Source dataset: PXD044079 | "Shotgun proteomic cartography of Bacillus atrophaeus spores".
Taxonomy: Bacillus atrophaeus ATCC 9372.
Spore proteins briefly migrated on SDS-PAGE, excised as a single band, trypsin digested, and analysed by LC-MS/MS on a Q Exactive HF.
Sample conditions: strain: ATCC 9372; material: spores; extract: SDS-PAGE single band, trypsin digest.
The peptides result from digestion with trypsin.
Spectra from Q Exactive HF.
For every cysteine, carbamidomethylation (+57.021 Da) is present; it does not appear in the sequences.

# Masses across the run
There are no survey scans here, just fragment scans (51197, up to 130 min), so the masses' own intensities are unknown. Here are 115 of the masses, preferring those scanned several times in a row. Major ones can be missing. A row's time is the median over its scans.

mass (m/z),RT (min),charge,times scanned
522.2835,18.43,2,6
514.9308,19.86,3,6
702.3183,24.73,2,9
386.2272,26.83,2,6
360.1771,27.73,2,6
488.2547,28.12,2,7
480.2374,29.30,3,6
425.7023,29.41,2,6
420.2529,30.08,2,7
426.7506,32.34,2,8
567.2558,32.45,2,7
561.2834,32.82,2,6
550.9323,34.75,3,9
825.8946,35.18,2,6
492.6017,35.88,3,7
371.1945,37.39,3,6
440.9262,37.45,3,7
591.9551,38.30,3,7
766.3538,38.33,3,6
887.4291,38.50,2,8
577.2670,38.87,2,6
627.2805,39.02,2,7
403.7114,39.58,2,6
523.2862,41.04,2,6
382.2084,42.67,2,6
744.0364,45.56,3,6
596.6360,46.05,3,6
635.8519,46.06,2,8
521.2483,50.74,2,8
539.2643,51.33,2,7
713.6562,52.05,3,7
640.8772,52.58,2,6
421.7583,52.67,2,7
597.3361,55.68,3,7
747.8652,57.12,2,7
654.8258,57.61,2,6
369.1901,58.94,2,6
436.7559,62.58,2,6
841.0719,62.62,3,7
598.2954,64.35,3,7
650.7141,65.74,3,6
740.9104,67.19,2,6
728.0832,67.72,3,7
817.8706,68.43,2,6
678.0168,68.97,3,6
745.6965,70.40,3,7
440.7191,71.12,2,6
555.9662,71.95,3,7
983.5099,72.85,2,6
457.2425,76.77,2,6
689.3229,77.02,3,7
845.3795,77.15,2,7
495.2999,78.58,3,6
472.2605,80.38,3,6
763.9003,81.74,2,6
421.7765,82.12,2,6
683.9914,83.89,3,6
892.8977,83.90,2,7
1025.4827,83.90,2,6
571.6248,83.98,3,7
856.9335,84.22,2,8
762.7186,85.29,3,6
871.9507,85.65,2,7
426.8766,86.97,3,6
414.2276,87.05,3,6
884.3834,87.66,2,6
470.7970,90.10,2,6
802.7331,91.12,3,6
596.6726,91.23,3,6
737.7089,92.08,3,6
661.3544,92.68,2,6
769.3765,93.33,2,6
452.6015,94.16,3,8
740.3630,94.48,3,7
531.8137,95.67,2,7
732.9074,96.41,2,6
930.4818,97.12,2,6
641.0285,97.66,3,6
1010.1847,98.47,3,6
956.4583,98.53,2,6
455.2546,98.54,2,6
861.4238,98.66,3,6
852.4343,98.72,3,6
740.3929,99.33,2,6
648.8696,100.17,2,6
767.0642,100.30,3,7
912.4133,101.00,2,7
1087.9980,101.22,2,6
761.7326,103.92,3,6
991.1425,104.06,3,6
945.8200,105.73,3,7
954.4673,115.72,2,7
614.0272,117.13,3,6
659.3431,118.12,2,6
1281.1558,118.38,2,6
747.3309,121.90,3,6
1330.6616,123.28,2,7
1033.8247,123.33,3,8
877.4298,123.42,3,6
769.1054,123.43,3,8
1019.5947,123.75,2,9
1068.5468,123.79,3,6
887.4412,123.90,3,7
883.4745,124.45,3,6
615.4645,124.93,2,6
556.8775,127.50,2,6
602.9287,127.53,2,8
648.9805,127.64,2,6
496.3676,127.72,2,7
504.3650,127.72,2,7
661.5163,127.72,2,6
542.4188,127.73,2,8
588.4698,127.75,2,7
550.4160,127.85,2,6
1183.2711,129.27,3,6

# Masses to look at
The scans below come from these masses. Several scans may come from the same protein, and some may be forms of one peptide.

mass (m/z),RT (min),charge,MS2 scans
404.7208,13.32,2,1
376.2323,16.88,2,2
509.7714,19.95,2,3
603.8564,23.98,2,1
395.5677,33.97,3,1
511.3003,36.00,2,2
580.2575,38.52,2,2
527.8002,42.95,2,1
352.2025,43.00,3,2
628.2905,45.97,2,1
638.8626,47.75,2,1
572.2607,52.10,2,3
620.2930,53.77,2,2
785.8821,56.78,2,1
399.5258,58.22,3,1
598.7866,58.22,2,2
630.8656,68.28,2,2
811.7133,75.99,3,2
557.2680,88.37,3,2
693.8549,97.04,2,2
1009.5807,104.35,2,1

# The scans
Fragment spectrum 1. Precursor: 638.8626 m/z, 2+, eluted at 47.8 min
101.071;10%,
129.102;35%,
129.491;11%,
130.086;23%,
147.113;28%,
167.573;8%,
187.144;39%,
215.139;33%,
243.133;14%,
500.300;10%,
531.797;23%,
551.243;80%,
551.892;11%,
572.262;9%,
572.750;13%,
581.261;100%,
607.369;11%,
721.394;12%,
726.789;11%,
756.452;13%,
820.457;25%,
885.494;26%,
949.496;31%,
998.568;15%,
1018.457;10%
Ions assigned:
147.113 → y1 +K
721.394 → y6
820.457 → y7 +V
949.496 → y8 +E
531.797 → y9++ +I
215.139 → b2 +LT
129.102 → y1-H2O
130.086 → y1-NH3
187.144 → a2
Best hit: LTIEVM[Oxidation]KEAVK, probability 0.99
Source protein: Glycerol-3-phosphate dehydrogenase (BATR1942_02250, A0ABM5LUL1)

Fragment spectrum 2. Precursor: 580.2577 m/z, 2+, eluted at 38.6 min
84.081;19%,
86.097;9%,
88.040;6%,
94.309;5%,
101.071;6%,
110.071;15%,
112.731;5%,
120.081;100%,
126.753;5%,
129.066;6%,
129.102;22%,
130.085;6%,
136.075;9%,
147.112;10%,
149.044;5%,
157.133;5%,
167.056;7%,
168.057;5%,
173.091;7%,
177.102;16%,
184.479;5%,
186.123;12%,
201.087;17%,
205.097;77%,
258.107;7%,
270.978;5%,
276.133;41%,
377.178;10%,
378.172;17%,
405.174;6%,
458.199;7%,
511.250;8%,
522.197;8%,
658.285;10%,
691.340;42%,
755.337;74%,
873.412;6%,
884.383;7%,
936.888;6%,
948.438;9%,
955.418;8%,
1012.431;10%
Ions assigned:
147.112 → y1 +K
511.250 → y4 +NYS
658.285 → y5 +M[Oxidation]
755.337 → y6 +P
378.172 → y6++
884.383 → y7 +E
955.418 → y8 +A
1012.431 → y9 +G
205.097 → b2 +FG
276.133 → b3 +A
405.174 → b4 +E
129.102 → y1-H2O
130.085 → y1-NH3
691.340 → y6-CH4SO
948.438 → y9-CH4SO
177.102 → a2
377.178 → a4
101.071 → internal GA-CO
129.066 → internal GA
173.091 → internal AE-CO
201.087 → internal AE
258.107 → internal GAE
522.197 → internal PM[Oxidation]NY
84.081 → imm. K-NH3
120.081 → imm. F
136.075 → imm. Y
Best hit: FGAEPM[Oxidation]NYSK, probability 0.99
Source protein: Glycerol-3-phosphate dehydrogenase (BATR1942_02250, A0ABM5LUL1)

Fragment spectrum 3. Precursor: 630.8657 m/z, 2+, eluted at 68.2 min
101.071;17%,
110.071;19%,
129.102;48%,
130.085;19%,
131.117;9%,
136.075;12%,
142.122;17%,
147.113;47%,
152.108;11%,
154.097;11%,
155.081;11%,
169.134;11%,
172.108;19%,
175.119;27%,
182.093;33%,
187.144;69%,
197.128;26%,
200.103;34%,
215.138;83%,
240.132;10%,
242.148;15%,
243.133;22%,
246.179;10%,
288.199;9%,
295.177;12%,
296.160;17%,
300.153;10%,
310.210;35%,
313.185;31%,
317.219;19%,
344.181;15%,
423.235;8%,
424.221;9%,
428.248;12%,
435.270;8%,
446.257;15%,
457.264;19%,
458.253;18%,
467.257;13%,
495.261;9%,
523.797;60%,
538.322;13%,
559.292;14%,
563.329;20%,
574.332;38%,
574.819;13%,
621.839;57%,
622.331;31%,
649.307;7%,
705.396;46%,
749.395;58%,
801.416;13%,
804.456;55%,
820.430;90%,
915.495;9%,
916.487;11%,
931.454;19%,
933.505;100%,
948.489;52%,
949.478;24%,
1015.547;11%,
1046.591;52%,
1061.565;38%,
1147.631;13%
Against scan 1, the neutral mass is about 15.99 Da lighter. Shared peaks include that scan's b2 and y1. Shifted by that mass, divided by the ion's charge: that scan's y6 to 705.396, y7 to 804.456, y8 to 933.505, y9++ to 523.797.
Ions assigned:
147.113 → y1 +K
246.179 → y2 +V
317.219 → y3 +A
446.257 → y4 +E
705.396 → y6 +MK
804.456 → y7 +V
933.505 → y8 +E
467.257 → y8++
1046.591 → y9 +I
523.797 → y9++
1147.631 → y10 +T
215.138 → b2 +LT
457.264 → b4 +IE
1015.547 → b9
129.102 → y1-H2O
130.085 → y1-NH3
428.248 → y4-H2O
915.495 → y8-H2O
916.487 → y8-NH3
458.253 → y8-H2O++
197.128 → b2-H2O
310.210 → b3-H2O
538.322 → b5-H2O
187.144 → a2
243.133 → internal IE
300.153 → internal EAV
344.181 → internal TIE
Best hit: LTIEVMKEAVK, probability 0.99
Source protein: Glycerol-3-phosphate dehydrogenase (BATR1942_02250, A0ABM5LUL1)
Likely co-fragmented peptide: QALQAGEQFIR (2+, m/z 630.84): y1 175.119, b2 200.103, b3 313.185, y3 435.270, y4 563.329, y6 749.395, y7 820.430, y8 948.489, y9 1061.565

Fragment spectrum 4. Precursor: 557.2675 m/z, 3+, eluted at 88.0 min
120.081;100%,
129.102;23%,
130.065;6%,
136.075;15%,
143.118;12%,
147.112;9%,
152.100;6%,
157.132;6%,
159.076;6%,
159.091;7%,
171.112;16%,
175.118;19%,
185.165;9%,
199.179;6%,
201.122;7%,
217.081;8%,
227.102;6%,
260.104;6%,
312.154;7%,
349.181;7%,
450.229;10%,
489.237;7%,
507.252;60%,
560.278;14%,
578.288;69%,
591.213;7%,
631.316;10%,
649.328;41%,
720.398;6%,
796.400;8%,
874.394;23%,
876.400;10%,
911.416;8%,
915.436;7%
Ions assigned:
175.118 → y1 +R
349.181 → y3 +SS
450.229 → y4 +T
507.252 → y5 +G
578.288 → y6 +A
649.328 → y7 +A
796.400 → y8 +F
911.416 → y9 +D
171.112 → b2 +VA
631.316 → b6
874.394 → b8 +QD
489.237 → y5-H2O
560.278 → y6-H2O
143.118 → a2
159.076 → internal GT
201.122 → internal LS
217.081 → internal SE
260.104 → internal MQ
120.081 → imm. F
Best hit: VALSEMQDFAAGTSSR, probability 0.99
Source protein: Glycerol-3-phosphate dehydrogenase (BATR1942_02250, A0ABM5LUL1)

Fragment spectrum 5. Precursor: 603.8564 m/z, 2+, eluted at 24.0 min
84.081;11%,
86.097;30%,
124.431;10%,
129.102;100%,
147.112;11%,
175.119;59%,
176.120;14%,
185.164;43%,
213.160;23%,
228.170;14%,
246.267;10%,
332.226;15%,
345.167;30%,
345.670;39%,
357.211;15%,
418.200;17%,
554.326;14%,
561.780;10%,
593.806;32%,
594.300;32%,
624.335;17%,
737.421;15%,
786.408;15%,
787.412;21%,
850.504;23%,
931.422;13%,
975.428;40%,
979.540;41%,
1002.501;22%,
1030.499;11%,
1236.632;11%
Ions assigned:
147.112 → y1 +K
332.226 → y3 +KG
624.335 → y5 +YE
737.421 → y6 +L
850.504 → y7 +L
979.540 → y8 +E
554.326 → y9++ +K
228.170 → b2 +VK
357.211 → b3 +E
129.102 → y1-H2O
84.081 → imm. K-NH3
86.097 → imm. L/I
Best hit: VKELLYEKGK, probability 0.99
Source protein: Glycerol-3-phosphate dehydrogenase (BATR1942_02250, A0ABM5LUL1)

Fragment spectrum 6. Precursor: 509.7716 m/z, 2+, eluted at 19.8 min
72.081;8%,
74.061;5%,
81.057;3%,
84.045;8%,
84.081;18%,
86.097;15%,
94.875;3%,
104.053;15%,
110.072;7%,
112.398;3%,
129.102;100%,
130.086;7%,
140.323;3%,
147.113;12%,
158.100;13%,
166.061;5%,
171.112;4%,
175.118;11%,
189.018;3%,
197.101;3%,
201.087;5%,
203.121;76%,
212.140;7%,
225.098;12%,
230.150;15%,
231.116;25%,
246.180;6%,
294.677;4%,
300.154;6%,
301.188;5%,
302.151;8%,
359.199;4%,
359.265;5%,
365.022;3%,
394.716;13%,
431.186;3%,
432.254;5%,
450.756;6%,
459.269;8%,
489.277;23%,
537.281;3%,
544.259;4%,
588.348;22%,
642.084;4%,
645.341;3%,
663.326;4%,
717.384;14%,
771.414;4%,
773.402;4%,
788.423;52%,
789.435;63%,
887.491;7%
Ions assigned:
175.118 → y1 +R
432.254 → y3 +KE
489.277 → y4 +G
588.348 → y5 +V
294.677 → y5++
717.384 → y6 +E
359.199 → y6++
788.423 → y7 +A
394.716 → y7++
887.491 → y8 +V
231.116 → b2 +MV
302.151 → b3 +A
203.121 → a2
171.112 → internal VA
201.087 → internal AE
300.154 → internal VAE
72.081 → imm. V
84.045 → imm. E-H2O
84.081 → imm. K-NH3
104.053 → imm. M
Best hit: MVAEVGKER, probability 0.99
Source protein: Glycerol-3-phosphate dehydrogenase (BATR1942_02250, A0ABM5LUL1)
Likely co-fragmented peptide: TKAETELVK (2+, m/z 509.79): y1 147.113, b2 230.150, y2 246.180, b3 301.188, y3 359.265, b7 773.402, y7 789.435

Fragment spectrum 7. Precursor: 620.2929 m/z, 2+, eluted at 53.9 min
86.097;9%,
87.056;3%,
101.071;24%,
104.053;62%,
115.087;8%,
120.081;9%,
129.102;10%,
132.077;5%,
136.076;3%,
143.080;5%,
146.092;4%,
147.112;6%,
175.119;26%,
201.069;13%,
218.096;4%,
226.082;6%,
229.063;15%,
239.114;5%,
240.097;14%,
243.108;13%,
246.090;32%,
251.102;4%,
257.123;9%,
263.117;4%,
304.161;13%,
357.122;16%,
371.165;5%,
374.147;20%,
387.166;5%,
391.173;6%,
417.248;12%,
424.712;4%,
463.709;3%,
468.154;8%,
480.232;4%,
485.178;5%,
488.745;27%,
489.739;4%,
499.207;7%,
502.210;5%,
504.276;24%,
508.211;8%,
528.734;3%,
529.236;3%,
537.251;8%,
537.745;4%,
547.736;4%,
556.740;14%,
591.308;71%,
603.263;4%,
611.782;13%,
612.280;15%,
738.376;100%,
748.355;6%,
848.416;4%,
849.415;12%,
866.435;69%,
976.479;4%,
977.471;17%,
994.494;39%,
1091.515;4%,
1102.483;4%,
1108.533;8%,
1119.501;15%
Ions assigned:
175.119 → y1 +R
304.161 → y2 +E
417.248 → y3 +L
504.276 → y4 +S
591.308 → y5 +S
738.376 → y6 +F
866.435 → y7 +Q
994.494 → y8 +Q
1108.533 → y9 +N
246.090 → b2 +MN
374.147 → b3 +Q
502.210 → b4 +Q
849.415 → y7-NH3
424.712 → y7-H2O++
976.479 → y8-H2O
977.471 → y8-NH3
488.745 → y8-H2O++
1091.515 → y9-NH3
229.063 → b2-NH3
357.122 → b3-NH3
485.178 → b4-NH3
218.096 → a2
611.782 → p-NH3++
243.108 → internal NQ
257.123 → internal QQ
371.165 → internal NQQ
86.097 → imm. L/I
87.056 → imm. N
101.071 → imm. Q
104.053 → imm. M
120.081 → imm. F
612.280 → p-NH3++ 13C
Best hit: MNQQFSSLER, probability 0.99
Source protein: Glycerol-3-phosphate dehydrogenase (BATR1942_02250, A0ABM5LUL1)

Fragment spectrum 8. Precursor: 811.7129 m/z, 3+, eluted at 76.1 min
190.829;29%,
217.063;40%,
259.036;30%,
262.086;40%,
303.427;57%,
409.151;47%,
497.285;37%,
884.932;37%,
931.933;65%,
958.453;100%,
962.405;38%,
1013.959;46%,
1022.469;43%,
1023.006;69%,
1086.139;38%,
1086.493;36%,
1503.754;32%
Ions assigned:
884.932 → y15++
958.453 → y16++ +F
262.086 → b2 +M[Oxidation]N
Best hit: M[Oxidation]NQQFSSLERDNMLSEMTKK, probability 0.60
Source protein: Glycerol-3-phosphate dehydrogenase (BATR1942_02250, A0ABM5LUL1), if the peptide is right

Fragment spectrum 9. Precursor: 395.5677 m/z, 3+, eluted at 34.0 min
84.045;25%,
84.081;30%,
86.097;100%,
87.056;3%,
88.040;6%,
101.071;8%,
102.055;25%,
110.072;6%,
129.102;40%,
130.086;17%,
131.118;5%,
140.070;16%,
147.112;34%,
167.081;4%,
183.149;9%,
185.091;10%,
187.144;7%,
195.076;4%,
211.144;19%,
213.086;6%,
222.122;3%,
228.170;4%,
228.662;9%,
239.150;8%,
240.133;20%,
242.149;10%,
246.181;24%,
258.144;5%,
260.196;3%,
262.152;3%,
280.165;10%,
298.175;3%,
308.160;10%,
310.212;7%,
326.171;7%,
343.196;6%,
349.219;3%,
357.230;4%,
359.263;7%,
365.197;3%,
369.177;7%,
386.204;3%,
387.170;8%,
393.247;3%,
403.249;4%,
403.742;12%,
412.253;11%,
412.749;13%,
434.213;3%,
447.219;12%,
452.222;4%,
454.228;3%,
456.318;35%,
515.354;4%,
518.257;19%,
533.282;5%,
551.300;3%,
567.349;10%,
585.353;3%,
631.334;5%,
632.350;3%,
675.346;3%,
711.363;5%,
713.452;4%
Ions assigned:
147.112 → y1 +K
246.181 → y2 +V
359.263 → y3 +L
456.318 → y4 +P
228.662 → y4++
585.353 → y5 +E
713.452 → y6 +K
357.230 → y6++
365.197 → b6++
129.102 → y1-H2O
130.086 → y1-NH3
228.170 → y2-H2O
567.349 → y5-H2O
412.253 → y7-H2O++
412.749 → y7-NH3++
213.086 → b2-H2O
326.171 → b3-H2O
454.228 → b4-H2O
711.363 → b6-H2O
102.055 → a1
183.149 → internal PL-CO
211.144 → internal PL
240.133 → internal KE-H2O
242.149 → internal LQ
258.144 → internal KE
310.212 → internal PLV
343.196 → internal TLQ
386.204 → internal QKE
84.045 → imm. E-H2O
84.081 → imm. K-NH3
86.097 → imm. L/I
101.071 → imm. Q
Best hit: ETLQKEPLVK, probability 0.99
Source protein: Glycerol-3-phosphate dehydrogenase (BATR1942_02250, A0ABM5LUL1)

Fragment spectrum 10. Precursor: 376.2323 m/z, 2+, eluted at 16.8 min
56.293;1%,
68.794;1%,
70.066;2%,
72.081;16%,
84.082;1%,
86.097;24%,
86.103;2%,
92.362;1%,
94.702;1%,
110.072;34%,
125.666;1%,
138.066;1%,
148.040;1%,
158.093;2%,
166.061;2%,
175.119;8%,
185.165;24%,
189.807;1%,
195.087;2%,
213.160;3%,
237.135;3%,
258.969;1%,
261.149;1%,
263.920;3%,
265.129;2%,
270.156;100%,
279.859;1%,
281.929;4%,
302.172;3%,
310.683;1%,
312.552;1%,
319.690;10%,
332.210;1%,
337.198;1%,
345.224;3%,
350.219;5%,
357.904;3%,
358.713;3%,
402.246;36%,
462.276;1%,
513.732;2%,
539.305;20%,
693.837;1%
Ions assigned:
175.119 → y1 +R
345.224 → y3 +GL
402.246 → y4 +G
539.305 → y5 +H
270.156 → y5++
319.690 → y6++ +V
213.160 → b2 +LV
350.219 → b3 +H
158.093 → y1-NH3
332.210 → b3-H2O
185.165 → a2
195.087 → internal HG
237.135 → internal VH
72.081 → imm. V
86.097 → imm. L/I
110.072 → imm. H
Best hit: LVHGGLR, probability 0.99
Source protein: Glycerol-3-phosphate dehydrogenase (BATR1942_02250, A0ABM5LUL1)

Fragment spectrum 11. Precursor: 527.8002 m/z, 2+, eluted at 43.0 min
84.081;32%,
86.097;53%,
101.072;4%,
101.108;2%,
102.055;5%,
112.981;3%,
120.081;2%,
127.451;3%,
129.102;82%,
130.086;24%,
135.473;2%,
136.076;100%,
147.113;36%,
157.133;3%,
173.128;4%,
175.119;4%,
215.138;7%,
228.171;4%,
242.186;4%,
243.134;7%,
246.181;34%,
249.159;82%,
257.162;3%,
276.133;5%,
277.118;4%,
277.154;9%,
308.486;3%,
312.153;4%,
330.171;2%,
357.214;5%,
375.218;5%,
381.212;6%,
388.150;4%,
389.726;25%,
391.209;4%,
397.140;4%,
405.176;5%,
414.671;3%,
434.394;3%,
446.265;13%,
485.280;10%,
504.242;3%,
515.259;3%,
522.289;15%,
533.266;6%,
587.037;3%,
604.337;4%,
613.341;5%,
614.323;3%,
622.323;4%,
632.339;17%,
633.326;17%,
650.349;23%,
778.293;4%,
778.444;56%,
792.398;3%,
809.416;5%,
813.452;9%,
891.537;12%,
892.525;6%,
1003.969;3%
Ions assigned:
147.113 → y1 +K
246.181 → y2 +V
522.289 → y4 +FE
650.349 → y5 +Q
778.444 → y6 +K
389.726 → y6++
446.265 → y7++ +L
277.154 → b2 +YL
809.416 → b6
129.102 → y1-H2O
130.086 → y1-NH3
228.171 → y2-H2O
357.214 → y3-H2O
632.339 → y5-H2O
633.326 → y5-NH3
381.212 → y6-NH3++
792.398 → b6-NH3
249.159 → a2
242.186 → internal LK
257.162 → internal KQ
276.133 → internal QF
277.118 → internal FE
405.176 → internal QFE
504.242 → internal QFEV
84.081 → imm. K-NH3
86.097 → imm. L/I
101.072 → imm. Q
101.108 → imm. K
102.055 → imm. E
120.081 → imm. F
136.076 → imm. Y
Best hit: YLKQFEVK, probability 0.99
Source protein: Glycerol-3-phosphate dehydrogenase (BATR1942_02250, A0ABM5LUL1)

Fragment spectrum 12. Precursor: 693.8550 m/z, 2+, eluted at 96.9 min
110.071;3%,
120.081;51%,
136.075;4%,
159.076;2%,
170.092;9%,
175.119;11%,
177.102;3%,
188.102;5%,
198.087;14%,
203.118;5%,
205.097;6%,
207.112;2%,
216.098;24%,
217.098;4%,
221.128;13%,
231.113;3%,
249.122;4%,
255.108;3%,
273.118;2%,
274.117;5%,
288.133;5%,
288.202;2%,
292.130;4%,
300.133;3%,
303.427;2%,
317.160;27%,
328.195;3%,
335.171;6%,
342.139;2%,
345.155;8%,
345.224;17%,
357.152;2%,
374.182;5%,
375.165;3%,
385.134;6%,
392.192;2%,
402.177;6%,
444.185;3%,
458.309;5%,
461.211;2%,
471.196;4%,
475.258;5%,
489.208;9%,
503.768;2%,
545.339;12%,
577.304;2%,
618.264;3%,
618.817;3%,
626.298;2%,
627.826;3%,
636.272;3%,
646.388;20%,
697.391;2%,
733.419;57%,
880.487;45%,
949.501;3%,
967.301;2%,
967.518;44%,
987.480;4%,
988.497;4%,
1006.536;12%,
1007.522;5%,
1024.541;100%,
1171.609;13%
Ions assigned:
175.119 → y1 +R
288.202 → y2 +L
345.224 → y3 +G
458.309 → y4 +I
545.339 → y5 +S
646.388 → y6 +T
733.419 → y7 +S
880.487 → y8 +F
967.518 → y9 +S
1024.541 → y10 +G
1171.609 → y11 +F
216.098 → b3 +GGT
328.195 → y3-NH3
949.501 → y9-H2O
475.258 → y9-H2O++
1006.536 → y10-H2O
1007.522 → y10-NH3
503.768 → y10-H2O++
577.304 → y11-H2O++
627.826 → y12-H2O++
198.087 → b3-H2O
345.155 → b4-H2O
402.177 → b5-H2O
489.208 → b6-H2O
636.272 → b7-H2O
188.102 → a3
159.076 → internal GT
177.102 → internal FG-CO
205.097 → internal FG
221.128 → internal TF-CO
231.113 → internal TF-H2O
249.122 → internal TF
274.117 → internal FGS-H2O
292.130 → internal FGS
120.081 → imm. F
Best hit: GGTFGSFSTSIGLR, probability 0.99
Source protein: Glycerol-3-phosphate dehydrogenase (BATR1942_02250, A0ABM5LUL1)

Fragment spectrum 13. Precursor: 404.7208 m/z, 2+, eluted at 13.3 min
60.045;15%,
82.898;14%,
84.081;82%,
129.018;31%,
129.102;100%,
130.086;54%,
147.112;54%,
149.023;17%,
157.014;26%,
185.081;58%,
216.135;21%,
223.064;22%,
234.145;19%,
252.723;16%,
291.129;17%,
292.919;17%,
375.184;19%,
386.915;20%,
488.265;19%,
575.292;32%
Ions assigned:
147.112 → y1 +K
234.145 → y2 +S
375.184 → b3 +RSM
488.265 → b4 +L
575.292 → b5 +S
129.102 → y1-H2O
130.086 → y1-NH3
216.135 → y2-H2O
60.045 → imm. S
84.081 → imm. K-NH3
Best hit: RSMLSSK, probability 0.99
Source protein: Glycerol-3-phosphate dehydrogenase (BATR1942_02250, A0ABM5LUL1)

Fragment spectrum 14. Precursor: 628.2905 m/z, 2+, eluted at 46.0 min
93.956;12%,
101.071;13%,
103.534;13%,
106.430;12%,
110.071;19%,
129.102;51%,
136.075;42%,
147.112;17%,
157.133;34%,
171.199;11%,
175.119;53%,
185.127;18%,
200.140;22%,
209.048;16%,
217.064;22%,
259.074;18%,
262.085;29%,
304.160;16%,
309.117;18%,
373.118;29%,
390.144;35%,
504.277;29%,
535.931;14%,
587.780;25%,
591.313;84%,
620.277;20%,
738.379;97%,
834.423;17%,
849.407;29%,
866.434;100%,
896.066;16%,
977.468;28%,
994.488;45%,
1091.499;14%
Compared with scan 7, the neutral mass is about 16.00 Da heavier. Shared peaks include scan 7's y1, y2, y4, y5, y6, y7 and y8. Moved by the same mass: that scan's b2 to 262.085, b3 to 390.144.
Ions assigned:
175.119 → y1 +R
304.160 → y2 +E
504.277 → y4 +SL
591.313 → y5 +S
738.379 → y6 +F
866.434 → y7 +Q
994.488 → y8 +Q
262.085 → b2 +M[Oxidation]N
390.144 → b3 +Q
849.407 → y7-NH3
977.468 → y8-NH3
373.118 → b3-NH3
101.071 → imm. Q
Best hit: M[Oxidation]NQQFSSLER, probability 0.99
Source protein: Glycerol-3-phosphate dehydrogenase (BATR1942_02250, A0ABM5LUL1)

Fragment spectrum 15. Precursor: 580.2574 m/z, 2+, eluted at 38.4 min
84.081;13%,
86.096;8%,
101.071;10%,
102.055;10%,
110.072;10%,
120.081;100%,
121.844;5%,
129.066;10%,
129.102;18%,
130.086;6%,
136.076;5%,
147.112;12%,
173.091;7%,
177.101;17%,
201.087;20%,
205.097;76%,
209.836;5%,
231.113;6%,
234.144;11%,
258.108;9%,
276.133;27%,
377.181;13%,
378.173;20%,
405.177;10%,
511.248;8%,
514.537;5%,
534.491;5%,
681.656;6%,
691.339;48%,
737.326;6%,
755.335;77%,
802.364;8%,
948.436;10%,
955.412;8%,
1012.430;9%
Same precursor as scan 2 and at about the same time. Recurring here: that scan's b3, b4, y1, y4, y6, y6++, y8 and y9.
Ions assigned:
147.112 → y1 +K
234.144 → y2 +S
511.248 → y4 +NY
755.335 → y6 +PM[Oxidation]
378.173 → y6++
955.412 → y8 +AE
1012.430 → y9 +G
205.097 → b2 +FG
276.133 → b3 +A
405.177 → b4 +E
129.102 → y1-H2O
130.086 → y1-NH3
691.339 → y6-CH4SO
737.326 → y6-H2O
948.436 → y9-CH4SO
177.101 → a2
377.181 → a4
101.071 → internal GA-CO
129.066 → internal GA
173.091 → internal AE-CO
201.087 → internal AE
258.108 → internal GAE
84.081 → imm. K-NH3
102.055 → imm. E
120.081 → imm. F
136.076 → imm. Y
Best hit: FGAEPM[Oxidation]NYSK, probability 0.99
Source protein: Glycerol-3-phosphate dehydrogenase (BATR1942_02250, A0ABM5LUL1)

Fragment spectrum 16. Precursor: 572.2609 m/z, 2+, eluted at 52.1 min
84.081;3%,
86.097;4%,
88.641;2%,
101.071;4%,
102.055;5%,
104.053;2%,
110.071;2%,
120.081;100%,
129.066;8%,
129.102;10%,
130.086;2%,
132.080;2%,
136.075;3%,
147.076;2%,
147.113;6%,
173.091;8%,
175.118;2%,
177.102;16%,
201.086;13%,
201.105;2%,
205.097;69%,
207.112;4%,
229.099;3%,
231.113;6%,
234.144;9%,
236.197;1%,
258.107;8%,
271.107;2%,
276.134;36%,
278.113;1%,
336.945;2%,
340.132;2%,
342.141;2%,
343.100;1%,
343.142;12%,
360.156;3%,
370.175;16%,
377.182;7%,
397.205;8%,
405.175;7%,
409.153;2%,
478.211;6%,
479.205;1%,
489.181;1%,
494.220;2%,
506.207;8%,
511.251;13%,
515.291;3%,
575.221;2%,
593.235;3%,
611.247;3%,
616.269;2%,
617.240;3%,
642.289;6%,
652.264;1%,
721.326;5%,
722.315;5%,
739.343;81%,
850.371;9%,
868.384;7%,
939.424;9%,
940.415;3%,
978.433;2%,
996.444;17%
Relative to scan 15, this peptide measures about 15.99 Da lighter. The peaks in common include that scan's b2, b3, b4, y1, y2 and y4. Moved by the same mass, divided by the ion's charge: that scan's y6 to 739.343, y6++ to 370.175, y8 to 939.424, y9 to 996.444.
Ions assigned:
147.113 → y1 +K
234.144 → y2 +S
397.205 → y3 +Y
511.251 → y4 +N
642.289 → y5 +M
739.343 → y6 +P
370.175 → y6++
868.384 → y7 +E
939.424 → y8 +A
996.444 → y9 +G
205.097 → b2 +FG
276.134 → b3 +A
405.175 → b4 +E
129.102 → y1-H2O
130.086 → y1-NH3
494.220 → y4-NH3
721.326 → y6-H2O
722.315 → y6-NH3
850.371 → y7-H2O
978.433 → y9-H2O
177.102 → a2
377.182 → a4
101.071 → internal GA-CO
129.066 → internal GA
173.091 → internal AE-CO
201.086 → internal AE
201.105 → internal PM-CO
229.099 → internal PM
258.107 → internal GAE
278.113 → internal NY
343.142 → internal PMN
409.153 → internal MNY
506.207 → internal PMNY
593.235 → internal PMNYS
84.081 → imm. K-NH3
102.055 → imm. E
104.053 → imm. M
120.081 → imm. F
136.075 → imm. Y
Best hit: FGAEPMNYSK, probability 0.99
Source protein: Glycerol-3-phosphate dehydrogenase (BATR1942_02250, A0ABM5LUL1)

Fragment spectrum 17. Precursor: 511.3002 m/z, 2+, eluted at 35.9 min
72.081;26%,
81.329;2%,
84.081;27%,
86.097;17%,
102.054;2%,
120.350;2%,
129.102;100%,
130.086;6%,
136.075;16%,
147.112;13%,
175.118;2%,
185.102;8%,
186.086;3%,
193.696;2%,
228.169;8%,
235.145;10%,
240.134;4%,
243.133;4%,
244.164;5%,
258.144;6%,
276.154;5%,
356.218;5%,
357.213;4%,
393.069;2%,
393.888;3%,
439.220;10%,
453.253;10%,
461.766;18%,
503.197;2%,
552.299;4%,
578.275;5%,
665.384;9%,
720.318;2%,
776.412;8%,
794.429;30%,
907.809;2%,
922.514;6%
Against scan 5, the neutral mass is about 185.11 Da lighter. Recurring here: scan 5's b2, b3 and y1. Moved by the same mass, divided by the ion's charge: scan 5's y5 to 439.220 (y3 here), y6 to 552.299 (y4 here), y7 to 665.384 (y5 here), y8 to 794.429 (y6 here), y9++ to 461.766 (y7++ here).
Ions assigned:
147.112 → y1 +K
276.154 → y2 +E
439.220 → y3 +Y
552.299 → y4 +L
665.384 → y5 +L
794.429 → y6 +E
922.514 → y7 +K
461.766 → y7++
228.169 → b2 +VK
357.213 → b3 +E
129.102 → y1-H2O
130.086 → y1-NH3
258.144 → y2-H2O
776.412 → y6-H2O
453.253 → y7-NH3++
243.133 → internal EL
356.218 → internal ELL
72.081 → imm. V
84.081 → imm. K-NH3
86.097 → imm. L/I
102.054 → imm. E
136.075 → imm. Y
Best hit: VKELLYEK, probability 0.99
Source protein: Glycerol-3-phosphate dehydrogenase (BATR1942_02250, A0ABM5LUL1)

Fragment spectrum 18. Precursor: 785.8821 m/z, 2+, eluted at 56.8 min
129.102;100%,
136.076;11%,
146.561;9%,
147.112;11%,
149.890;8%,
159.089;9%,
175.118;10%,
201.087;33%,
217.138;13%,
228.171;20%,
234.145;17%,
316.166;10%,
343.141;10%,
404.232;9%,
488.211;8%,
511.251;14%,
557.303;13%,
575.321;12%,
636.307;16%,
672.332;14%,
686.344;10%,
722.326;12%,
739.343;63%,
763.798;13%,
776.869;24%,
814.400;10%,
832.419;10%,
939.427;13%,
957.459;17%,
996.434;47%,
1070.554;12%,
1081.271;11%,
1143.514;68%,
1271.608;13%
Compared with scan 16, this peptide measures about 427.24 Da heavier. Shared peaks include that scan's y1, y2, y4, y6 and y8. Moved by the same mass: that scan's b4 to 832.419 (b8 here).
Ions assigned:
147.112 → y1 +K
234.145 → y2 +S
511.251 → y4 +NY
739.343 → y6 +PM
939.427 → y8 +AE
1143.514 → y10 +FG
1271.608 → y11 +K
636.307 → y11++
201.087 → b2 +EA
575.321 → b5 +VKF
832.419 → b8 +GAE
129.102 → y1-H2O
557.303 → b5-H2O
686.344 → b7-NH3
776.869 → p-H2O++
228.171 → internal VK
343.141 → internal PMN
136.076 → imm. Y
Best hit: EAVKFGAEPMNYSK, probability 0.99
Source protein: Glycerol-3-phosphate dehydrogenase (BATR1942_02250, A0ABM5LUL1)

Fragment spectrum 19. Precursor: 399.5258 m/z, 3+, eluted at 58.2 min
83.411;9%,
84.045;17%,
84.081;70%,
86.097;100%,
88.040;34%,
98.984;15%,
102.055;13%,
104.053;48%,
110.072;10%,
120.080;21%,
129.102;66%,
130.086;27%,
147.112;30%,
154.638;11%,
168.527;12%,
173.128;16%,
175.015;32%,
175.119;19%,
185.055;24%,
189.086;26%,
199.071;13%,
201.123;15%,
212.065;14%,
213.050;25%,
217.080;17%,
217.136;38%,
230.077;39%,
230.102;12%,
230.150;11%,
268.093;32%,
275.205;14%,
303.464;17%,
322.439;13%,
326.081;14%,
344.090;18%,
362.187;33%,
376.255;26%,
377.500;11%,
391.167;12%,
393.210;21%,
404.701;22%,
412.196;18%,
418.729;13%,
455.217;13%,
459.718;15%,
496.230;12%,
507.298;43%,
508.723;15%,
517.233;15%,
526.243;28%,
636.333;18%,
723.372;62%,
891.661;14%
Ions assigned:
147.112 → y1 +K
275.205 → y2 +K
376.255 → y3 +T
507.298 → y4 +M
636.333 → y5 +E
723.372 → y6 +S
362.187 → y6++
418.729 → y7++ +L
230.077 → b2 +DN
129.102 → y1-H2O
130.086 → y1-NH3
212.065 → b2-H2O
213.050 → b2-NH3
344.090 → b3-NH3
88.040 → a1
173.128 → internal LS-CO
189.086 → internal SE-CO
199.071 → internal SE-H2O
201.123 → internal LS
217.080 → internal SE
230.150 → internal TK
84.045 → imm. E-H2O
84.081 → imm. K-NH3
86.097 → imm. L/I
102.055 → imm. E
104.053 → imm. M
Best hit: DNMLSEMTKK, probability 0.99
Source protein: Glycerol-3-phosphate dehydrogenase (BATR1942_02250, A0ABM5LUL1)

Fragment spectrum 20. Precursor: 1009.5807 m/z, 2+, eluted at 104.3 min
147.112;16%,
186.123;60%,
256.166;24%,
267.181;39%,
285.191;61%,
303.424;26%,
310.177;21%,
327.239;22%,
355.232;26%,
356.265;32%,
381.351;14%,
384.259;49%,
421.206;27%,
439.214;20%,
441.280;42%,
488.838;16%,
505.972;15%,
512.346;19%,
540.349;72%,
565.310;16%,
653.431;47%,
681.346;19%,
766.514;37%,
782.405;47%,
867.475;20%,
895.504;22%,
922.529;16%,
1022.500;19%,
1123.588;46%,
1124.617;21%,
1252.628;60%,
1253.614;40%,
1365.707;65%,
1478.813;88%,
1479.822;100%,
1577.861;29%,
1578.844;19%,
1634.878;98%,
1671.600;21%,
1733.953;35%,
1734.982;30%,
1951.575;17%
Ions assigned:
147.112 → y1 +K
310.177 → y2 +Y
439.214 → y3 +E
681.346 → y5 +NK
782.405 → y6 +T
895.504 → y7 +L
1123.588 → y9 +DL
1252.628 → y10 +E
1365.707 → y11 +I
1478.813 → y12 +L
1577.861 → y13 +V
1634.878 → y14 +G
1733.953 → y15 +V
867.475 → y15++
186.123 → b2 +GK
285.191 → b3 +V
384.259 → b4 +V
441.280 → b5 +G
540.349 → b6 +V
653.431 → b7 +L
766.514 → b8 +I
421.206 → y3-H2O
267.181 → b3-H2O
356.265 → a4
256.166 → internal VVG
327.239 → internal KVV
355.232 → internal VVGV
1479.822 → y12 13C
Best hit: GKVVGVLIEDLLTNKEYK, probability 0.99
Source protein: Glycerol-3-phosphate dehydrogenase (BATR1942_02250, A0ABM5LUL1)

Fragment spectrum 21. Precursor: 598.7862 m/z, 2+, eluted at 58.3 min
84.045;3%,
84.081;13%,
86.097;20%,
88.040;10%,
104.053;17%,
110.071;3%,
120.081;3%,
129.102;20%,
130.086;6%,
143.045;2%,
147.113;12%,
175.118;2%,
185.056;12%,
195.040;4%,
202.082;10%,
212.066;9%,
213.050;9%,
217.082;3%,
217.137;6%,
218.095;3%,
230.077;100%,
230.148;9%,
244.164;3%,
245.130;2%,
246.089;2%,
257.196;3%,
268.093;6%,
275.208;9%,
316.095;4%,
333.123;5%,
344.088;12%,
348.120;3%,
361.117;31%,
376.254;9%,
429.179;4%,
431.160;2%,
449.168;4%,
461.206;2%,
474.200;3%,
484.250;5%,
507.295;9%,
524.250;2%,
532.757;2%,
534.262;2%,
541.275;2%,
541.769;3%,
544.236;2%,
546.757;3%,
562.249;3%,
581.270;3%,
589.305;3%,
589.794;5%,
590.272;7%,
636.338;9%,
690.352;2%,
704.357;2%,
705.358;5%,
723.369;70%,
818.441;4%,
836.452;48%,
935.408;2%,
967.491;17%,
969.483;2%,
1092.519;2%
The same neutral mass as scan 19, at another charge and at about the same time. The peaks in common include that scan's b2, y1, y2, y3, y4, y5 and y6.
Ions assigned:
147.113 → y1 +K
275.208 → y2 +K
376.254 → y3 +T
507.295 → y4 +M
636.338 → y5 +E
723.369 → y6 +S
836.452 → y7 +L
967.491 → y8 +M
484.250 → y8++
541.275 → y9++ +N
230.077 → b2 +DN
361.117 → b3 +M
474.200 → b4 +L
129.102 → y1-H2O
130.086 → y1-NH3
257.196 → y2-H2O
705.358 → y6-H2O
818.441 → y7-H2O
532.757 → y9-NH3++
212.066 → b2-H2O
213.050 → b2-NH3
344.088 → b3-NH3
88.040 → a1
202.082 → a2
333.123 → a3
590.272 → p-NH3++
217.082 → internal SE
217.137 → internal ML-CO
218.095 → internal NM-CO
230.148 → internal TK
245.130 → internal ML
246.089 → internal NM
348.120 → internal SEM
449.168 → internal SEMT
461.206 → internal MLSE
84.045 → imm. E-H2O
84.081 → imm. K-NH3
86.097 → imm. L/I
104.053 → imm. M
Best hit: DNMLSEMTKK, probability 0.99
Source protein: Glycerol-3-phosphate dehydrogenase (BATR1942_02250, A0ABM5LUL1)

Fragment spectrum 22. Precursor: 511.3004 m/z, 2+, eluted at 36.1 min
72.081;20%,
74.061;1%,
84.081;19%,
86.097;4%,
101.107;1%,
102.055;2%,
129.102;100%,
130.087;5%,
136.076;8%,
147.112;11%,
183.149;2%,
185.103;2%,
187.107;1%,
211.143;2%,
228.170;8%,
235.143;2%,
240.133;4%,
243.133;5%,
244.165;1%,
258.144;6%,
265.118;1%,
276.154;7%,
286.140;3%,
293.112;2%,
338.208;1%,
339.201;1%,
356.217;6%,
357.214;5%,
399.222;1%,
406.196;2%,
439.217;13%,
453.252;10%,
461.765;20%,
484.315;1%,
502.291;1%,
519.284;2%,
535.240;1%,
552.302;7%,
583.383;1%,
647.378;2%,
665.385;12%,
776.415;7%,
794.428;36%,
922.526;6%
The same precursor as scan 17 and at about the same time. The peaks in common include scan 17's y1, y2, y3, y4, y5, y6, y7 and y7++.
Ions assigned:
147.112 → y1 +K
276.154 → y2 +E
439.217 → y3 +Y
552.302 → y4 +L
665.385 → y5 +L
794.428 → y6 +E
922.526 → y7 +K
461.765 → y7++
228.170 → b2 +VK
357.214 → b3 +E
583.383 → b5 +LL
129.102 → y1-H2O
130.087 → y1-NH3
258.144 → y2-H2O
647.378 → y5-H2O
776.415 → y6-H2O
453.252 → y7-NH3++
211.143 → b2-NH3
339.201 → b3-H2O
502.291 → p-H2O++
243.133 → internal EL
265.118 → internal YE-CO
293.112 → internal YE
338.208 → internal ELL-H2O
356.217 → internal ELL
406.196 → internal LYE
484.315 → internal KELL
519.284 → internal ELLY
72.081 → imm. V
84.081 → imm. K-NH3
86.097 → imm. L/I
101.107 → imm. K
102.055 → imm. E
136.076 → imm. Y
Best hit: VKELLYEK, probability 0.99
Source protein: Glycerol-3-phosphate dehydrogenase (BATR1942_02250, A0ABM5LUL1)

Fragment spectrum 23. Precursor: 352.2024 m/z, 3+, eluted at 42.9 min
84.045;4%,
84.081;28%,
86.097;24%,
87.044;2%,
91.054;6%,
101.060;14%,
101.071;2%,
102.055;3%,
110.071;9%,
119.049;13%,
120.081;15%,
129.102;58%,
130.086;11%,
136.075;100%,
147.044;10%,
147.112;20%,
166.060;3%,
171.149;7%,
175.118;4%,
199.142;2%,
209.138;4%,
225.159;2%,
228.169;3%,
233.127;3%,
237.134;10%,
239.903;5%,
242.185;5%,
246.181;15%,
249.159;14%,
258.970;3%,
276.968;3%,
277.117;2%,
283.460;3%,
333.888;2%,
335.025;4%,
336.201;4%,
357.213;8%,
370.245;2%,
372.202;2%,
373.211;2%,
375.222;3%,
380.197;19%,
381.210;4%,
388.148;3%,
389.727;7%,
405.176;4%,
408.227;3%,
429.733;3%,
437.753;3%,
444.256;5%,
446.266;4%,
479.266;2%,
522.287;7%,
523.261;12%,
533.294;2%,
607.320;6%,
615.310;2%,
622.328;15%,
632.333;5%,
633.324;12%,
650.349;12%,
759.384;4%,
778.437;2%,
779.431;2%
Same neutral mass as scan 11, at another charge and at about the same time. The peaks in common include scan 11's y1, y2, y4, y5, y6, y6++ and y7++.
Ions assigned:
147.112 → y1 +K
246.181 → y2 +V
375.222 → y3 +E
522.287 → y4 +F
650.349 → y5 +Q
778.437 → y6 +K
389.727 → y6++
446.266 → y7++ +L
129.102 → y1-H2O
130.086 → y1-NH3
228.169 → y2-H2O
357.213 → y3-H2O
632.333 → y5-H2O
633.324 → y5-NH3
381.210 → y6-NH3++
437.753 → y7-NH3++
249.159 → a2
242.185 → internal LK
277.117 → internal FE
370.245 → internal LKQ
405.176 → internal QFE
84.045 → imm. E-H2O
84.081 → imm. K-NH3
86.097 → imm. L/I
101.071 → imm. Q
102.055 → imm. E
120.081 → imm. F
136.075 → imm. Y
Best hit: YLKQFEVK, probability 0.99
Source protein: Glycerol-3-phosphate dehydrogenase (BATR1942_02250, A0ABM5LUL1)

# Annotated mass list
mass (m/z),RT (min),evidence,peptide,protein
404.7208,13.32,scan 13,RSMLSSK,Glycerol-3-phosphate dehydrogenase (A0ABM5LUL1)
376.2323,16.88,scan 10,LVHGGLR,Glycerol-3-phosphate dehydrogenase (A0ABM5LUL1)
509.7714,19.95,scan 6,MVAEVGKER,Glycerol-3-phosphate dehydrogenase (A0ABM5LUL1)
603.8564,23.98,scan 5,VKELLYEKGK,Glycerol-3-phosphate dehydrogenase (A0ABM5LUL1)
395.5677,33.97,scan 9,ETLQKEPLVK,Glycerol-3-phosphate dehydrogenase (A0ABM5LUL1)
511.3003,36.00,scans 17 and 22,VKELLYEK,Glycerol-3-phosphate dehydrogenase (A0ABM5LUL1)
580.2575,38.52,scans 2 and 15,FGAEPM[Oxidation]NYSK,Glycerol-3-phosphate dehydrogenase (A0ABM5LUL1)
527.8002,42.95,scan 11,YLKQFEVK,Glycerol-3-phosphate dehydrogenase (A0ABM5LUL1)
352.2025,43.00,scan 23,YLKQFEVK,Glycerol-3-phosphate dehydrogenase (A0ABM5LUL1)
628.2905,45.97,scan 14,M[Oxidation]NQQFSSLER,Glycerol-3-phosphate dehydrogenase (A0ABM5LUL1)
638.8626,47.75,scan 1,LTIEVM[Oxidation]KEAVK,Glycerol-3-phosphate dehydrogenase (A0ABM5LUL1)
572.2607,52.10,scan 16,FGAEPMNYSK,Glycerol-3-phosphate dehydrogenase (A0ABM5LUL1)
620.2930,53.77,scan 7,MNQQFSSLER,Glycerol-3-phosphate dehydrogenase (A0ABM5LUL1)
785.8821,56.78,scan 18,EAVKFGAEPMNYSK,Glycerol-3-phosphate dehydrogenase (A0ABM5LUL1)
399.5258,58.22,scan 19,DNMLSEMTKK,Glycerol-3-phosphate dehydrogenase (A0ABM5LUL1)
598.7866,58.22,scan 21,DNMLSEMTKK,Glycerol-3-phosphate dehydrogenase (A0ABM5LUL1)
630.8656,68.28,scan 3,LTIEVMKEAVK,Glycerol-3-phosphate dehydrogenase (A0ABM5LUL1)
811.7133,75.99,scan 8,M[Oxidation]NQQFSSLERDNMLSEMTKK (uncertain),"Glycerol-3-phosphate dehydrogenase (A0ABM5LUL1), if the peptide is right"
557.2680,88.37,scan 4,VALSEMQDFAAGTSSR,Glycerol-3-phosphate dehydrogenase (A0ABM5LUL1)
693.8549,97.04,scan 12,GGTFGSFSTSIGLR,Glycerol-3-phosphate dehydrogenase (A0ABM5LUL1)
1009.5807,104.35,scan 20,GKVVGVLIEDLLTNKEYK,Glycerol-3-phosphate dehydrogenase (A0ABM5LUL1)

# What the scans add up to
- Scans 1, 2, 3, 4, 5, 6, 7, 9, 10, 11, 12, 13, 14, 15, 16, 17, 18, 19, 20, 21, 22 and 23: 15 peptides of Glycerol-3-phosphate dehydrogenase (BATR1942_02250, A0ABM5LUL1). These scans cover residues 1-20, 47-62, 66-89, 112-125, 139-155 and 175-221 of its 554 residues. Scan 8 may belong here too.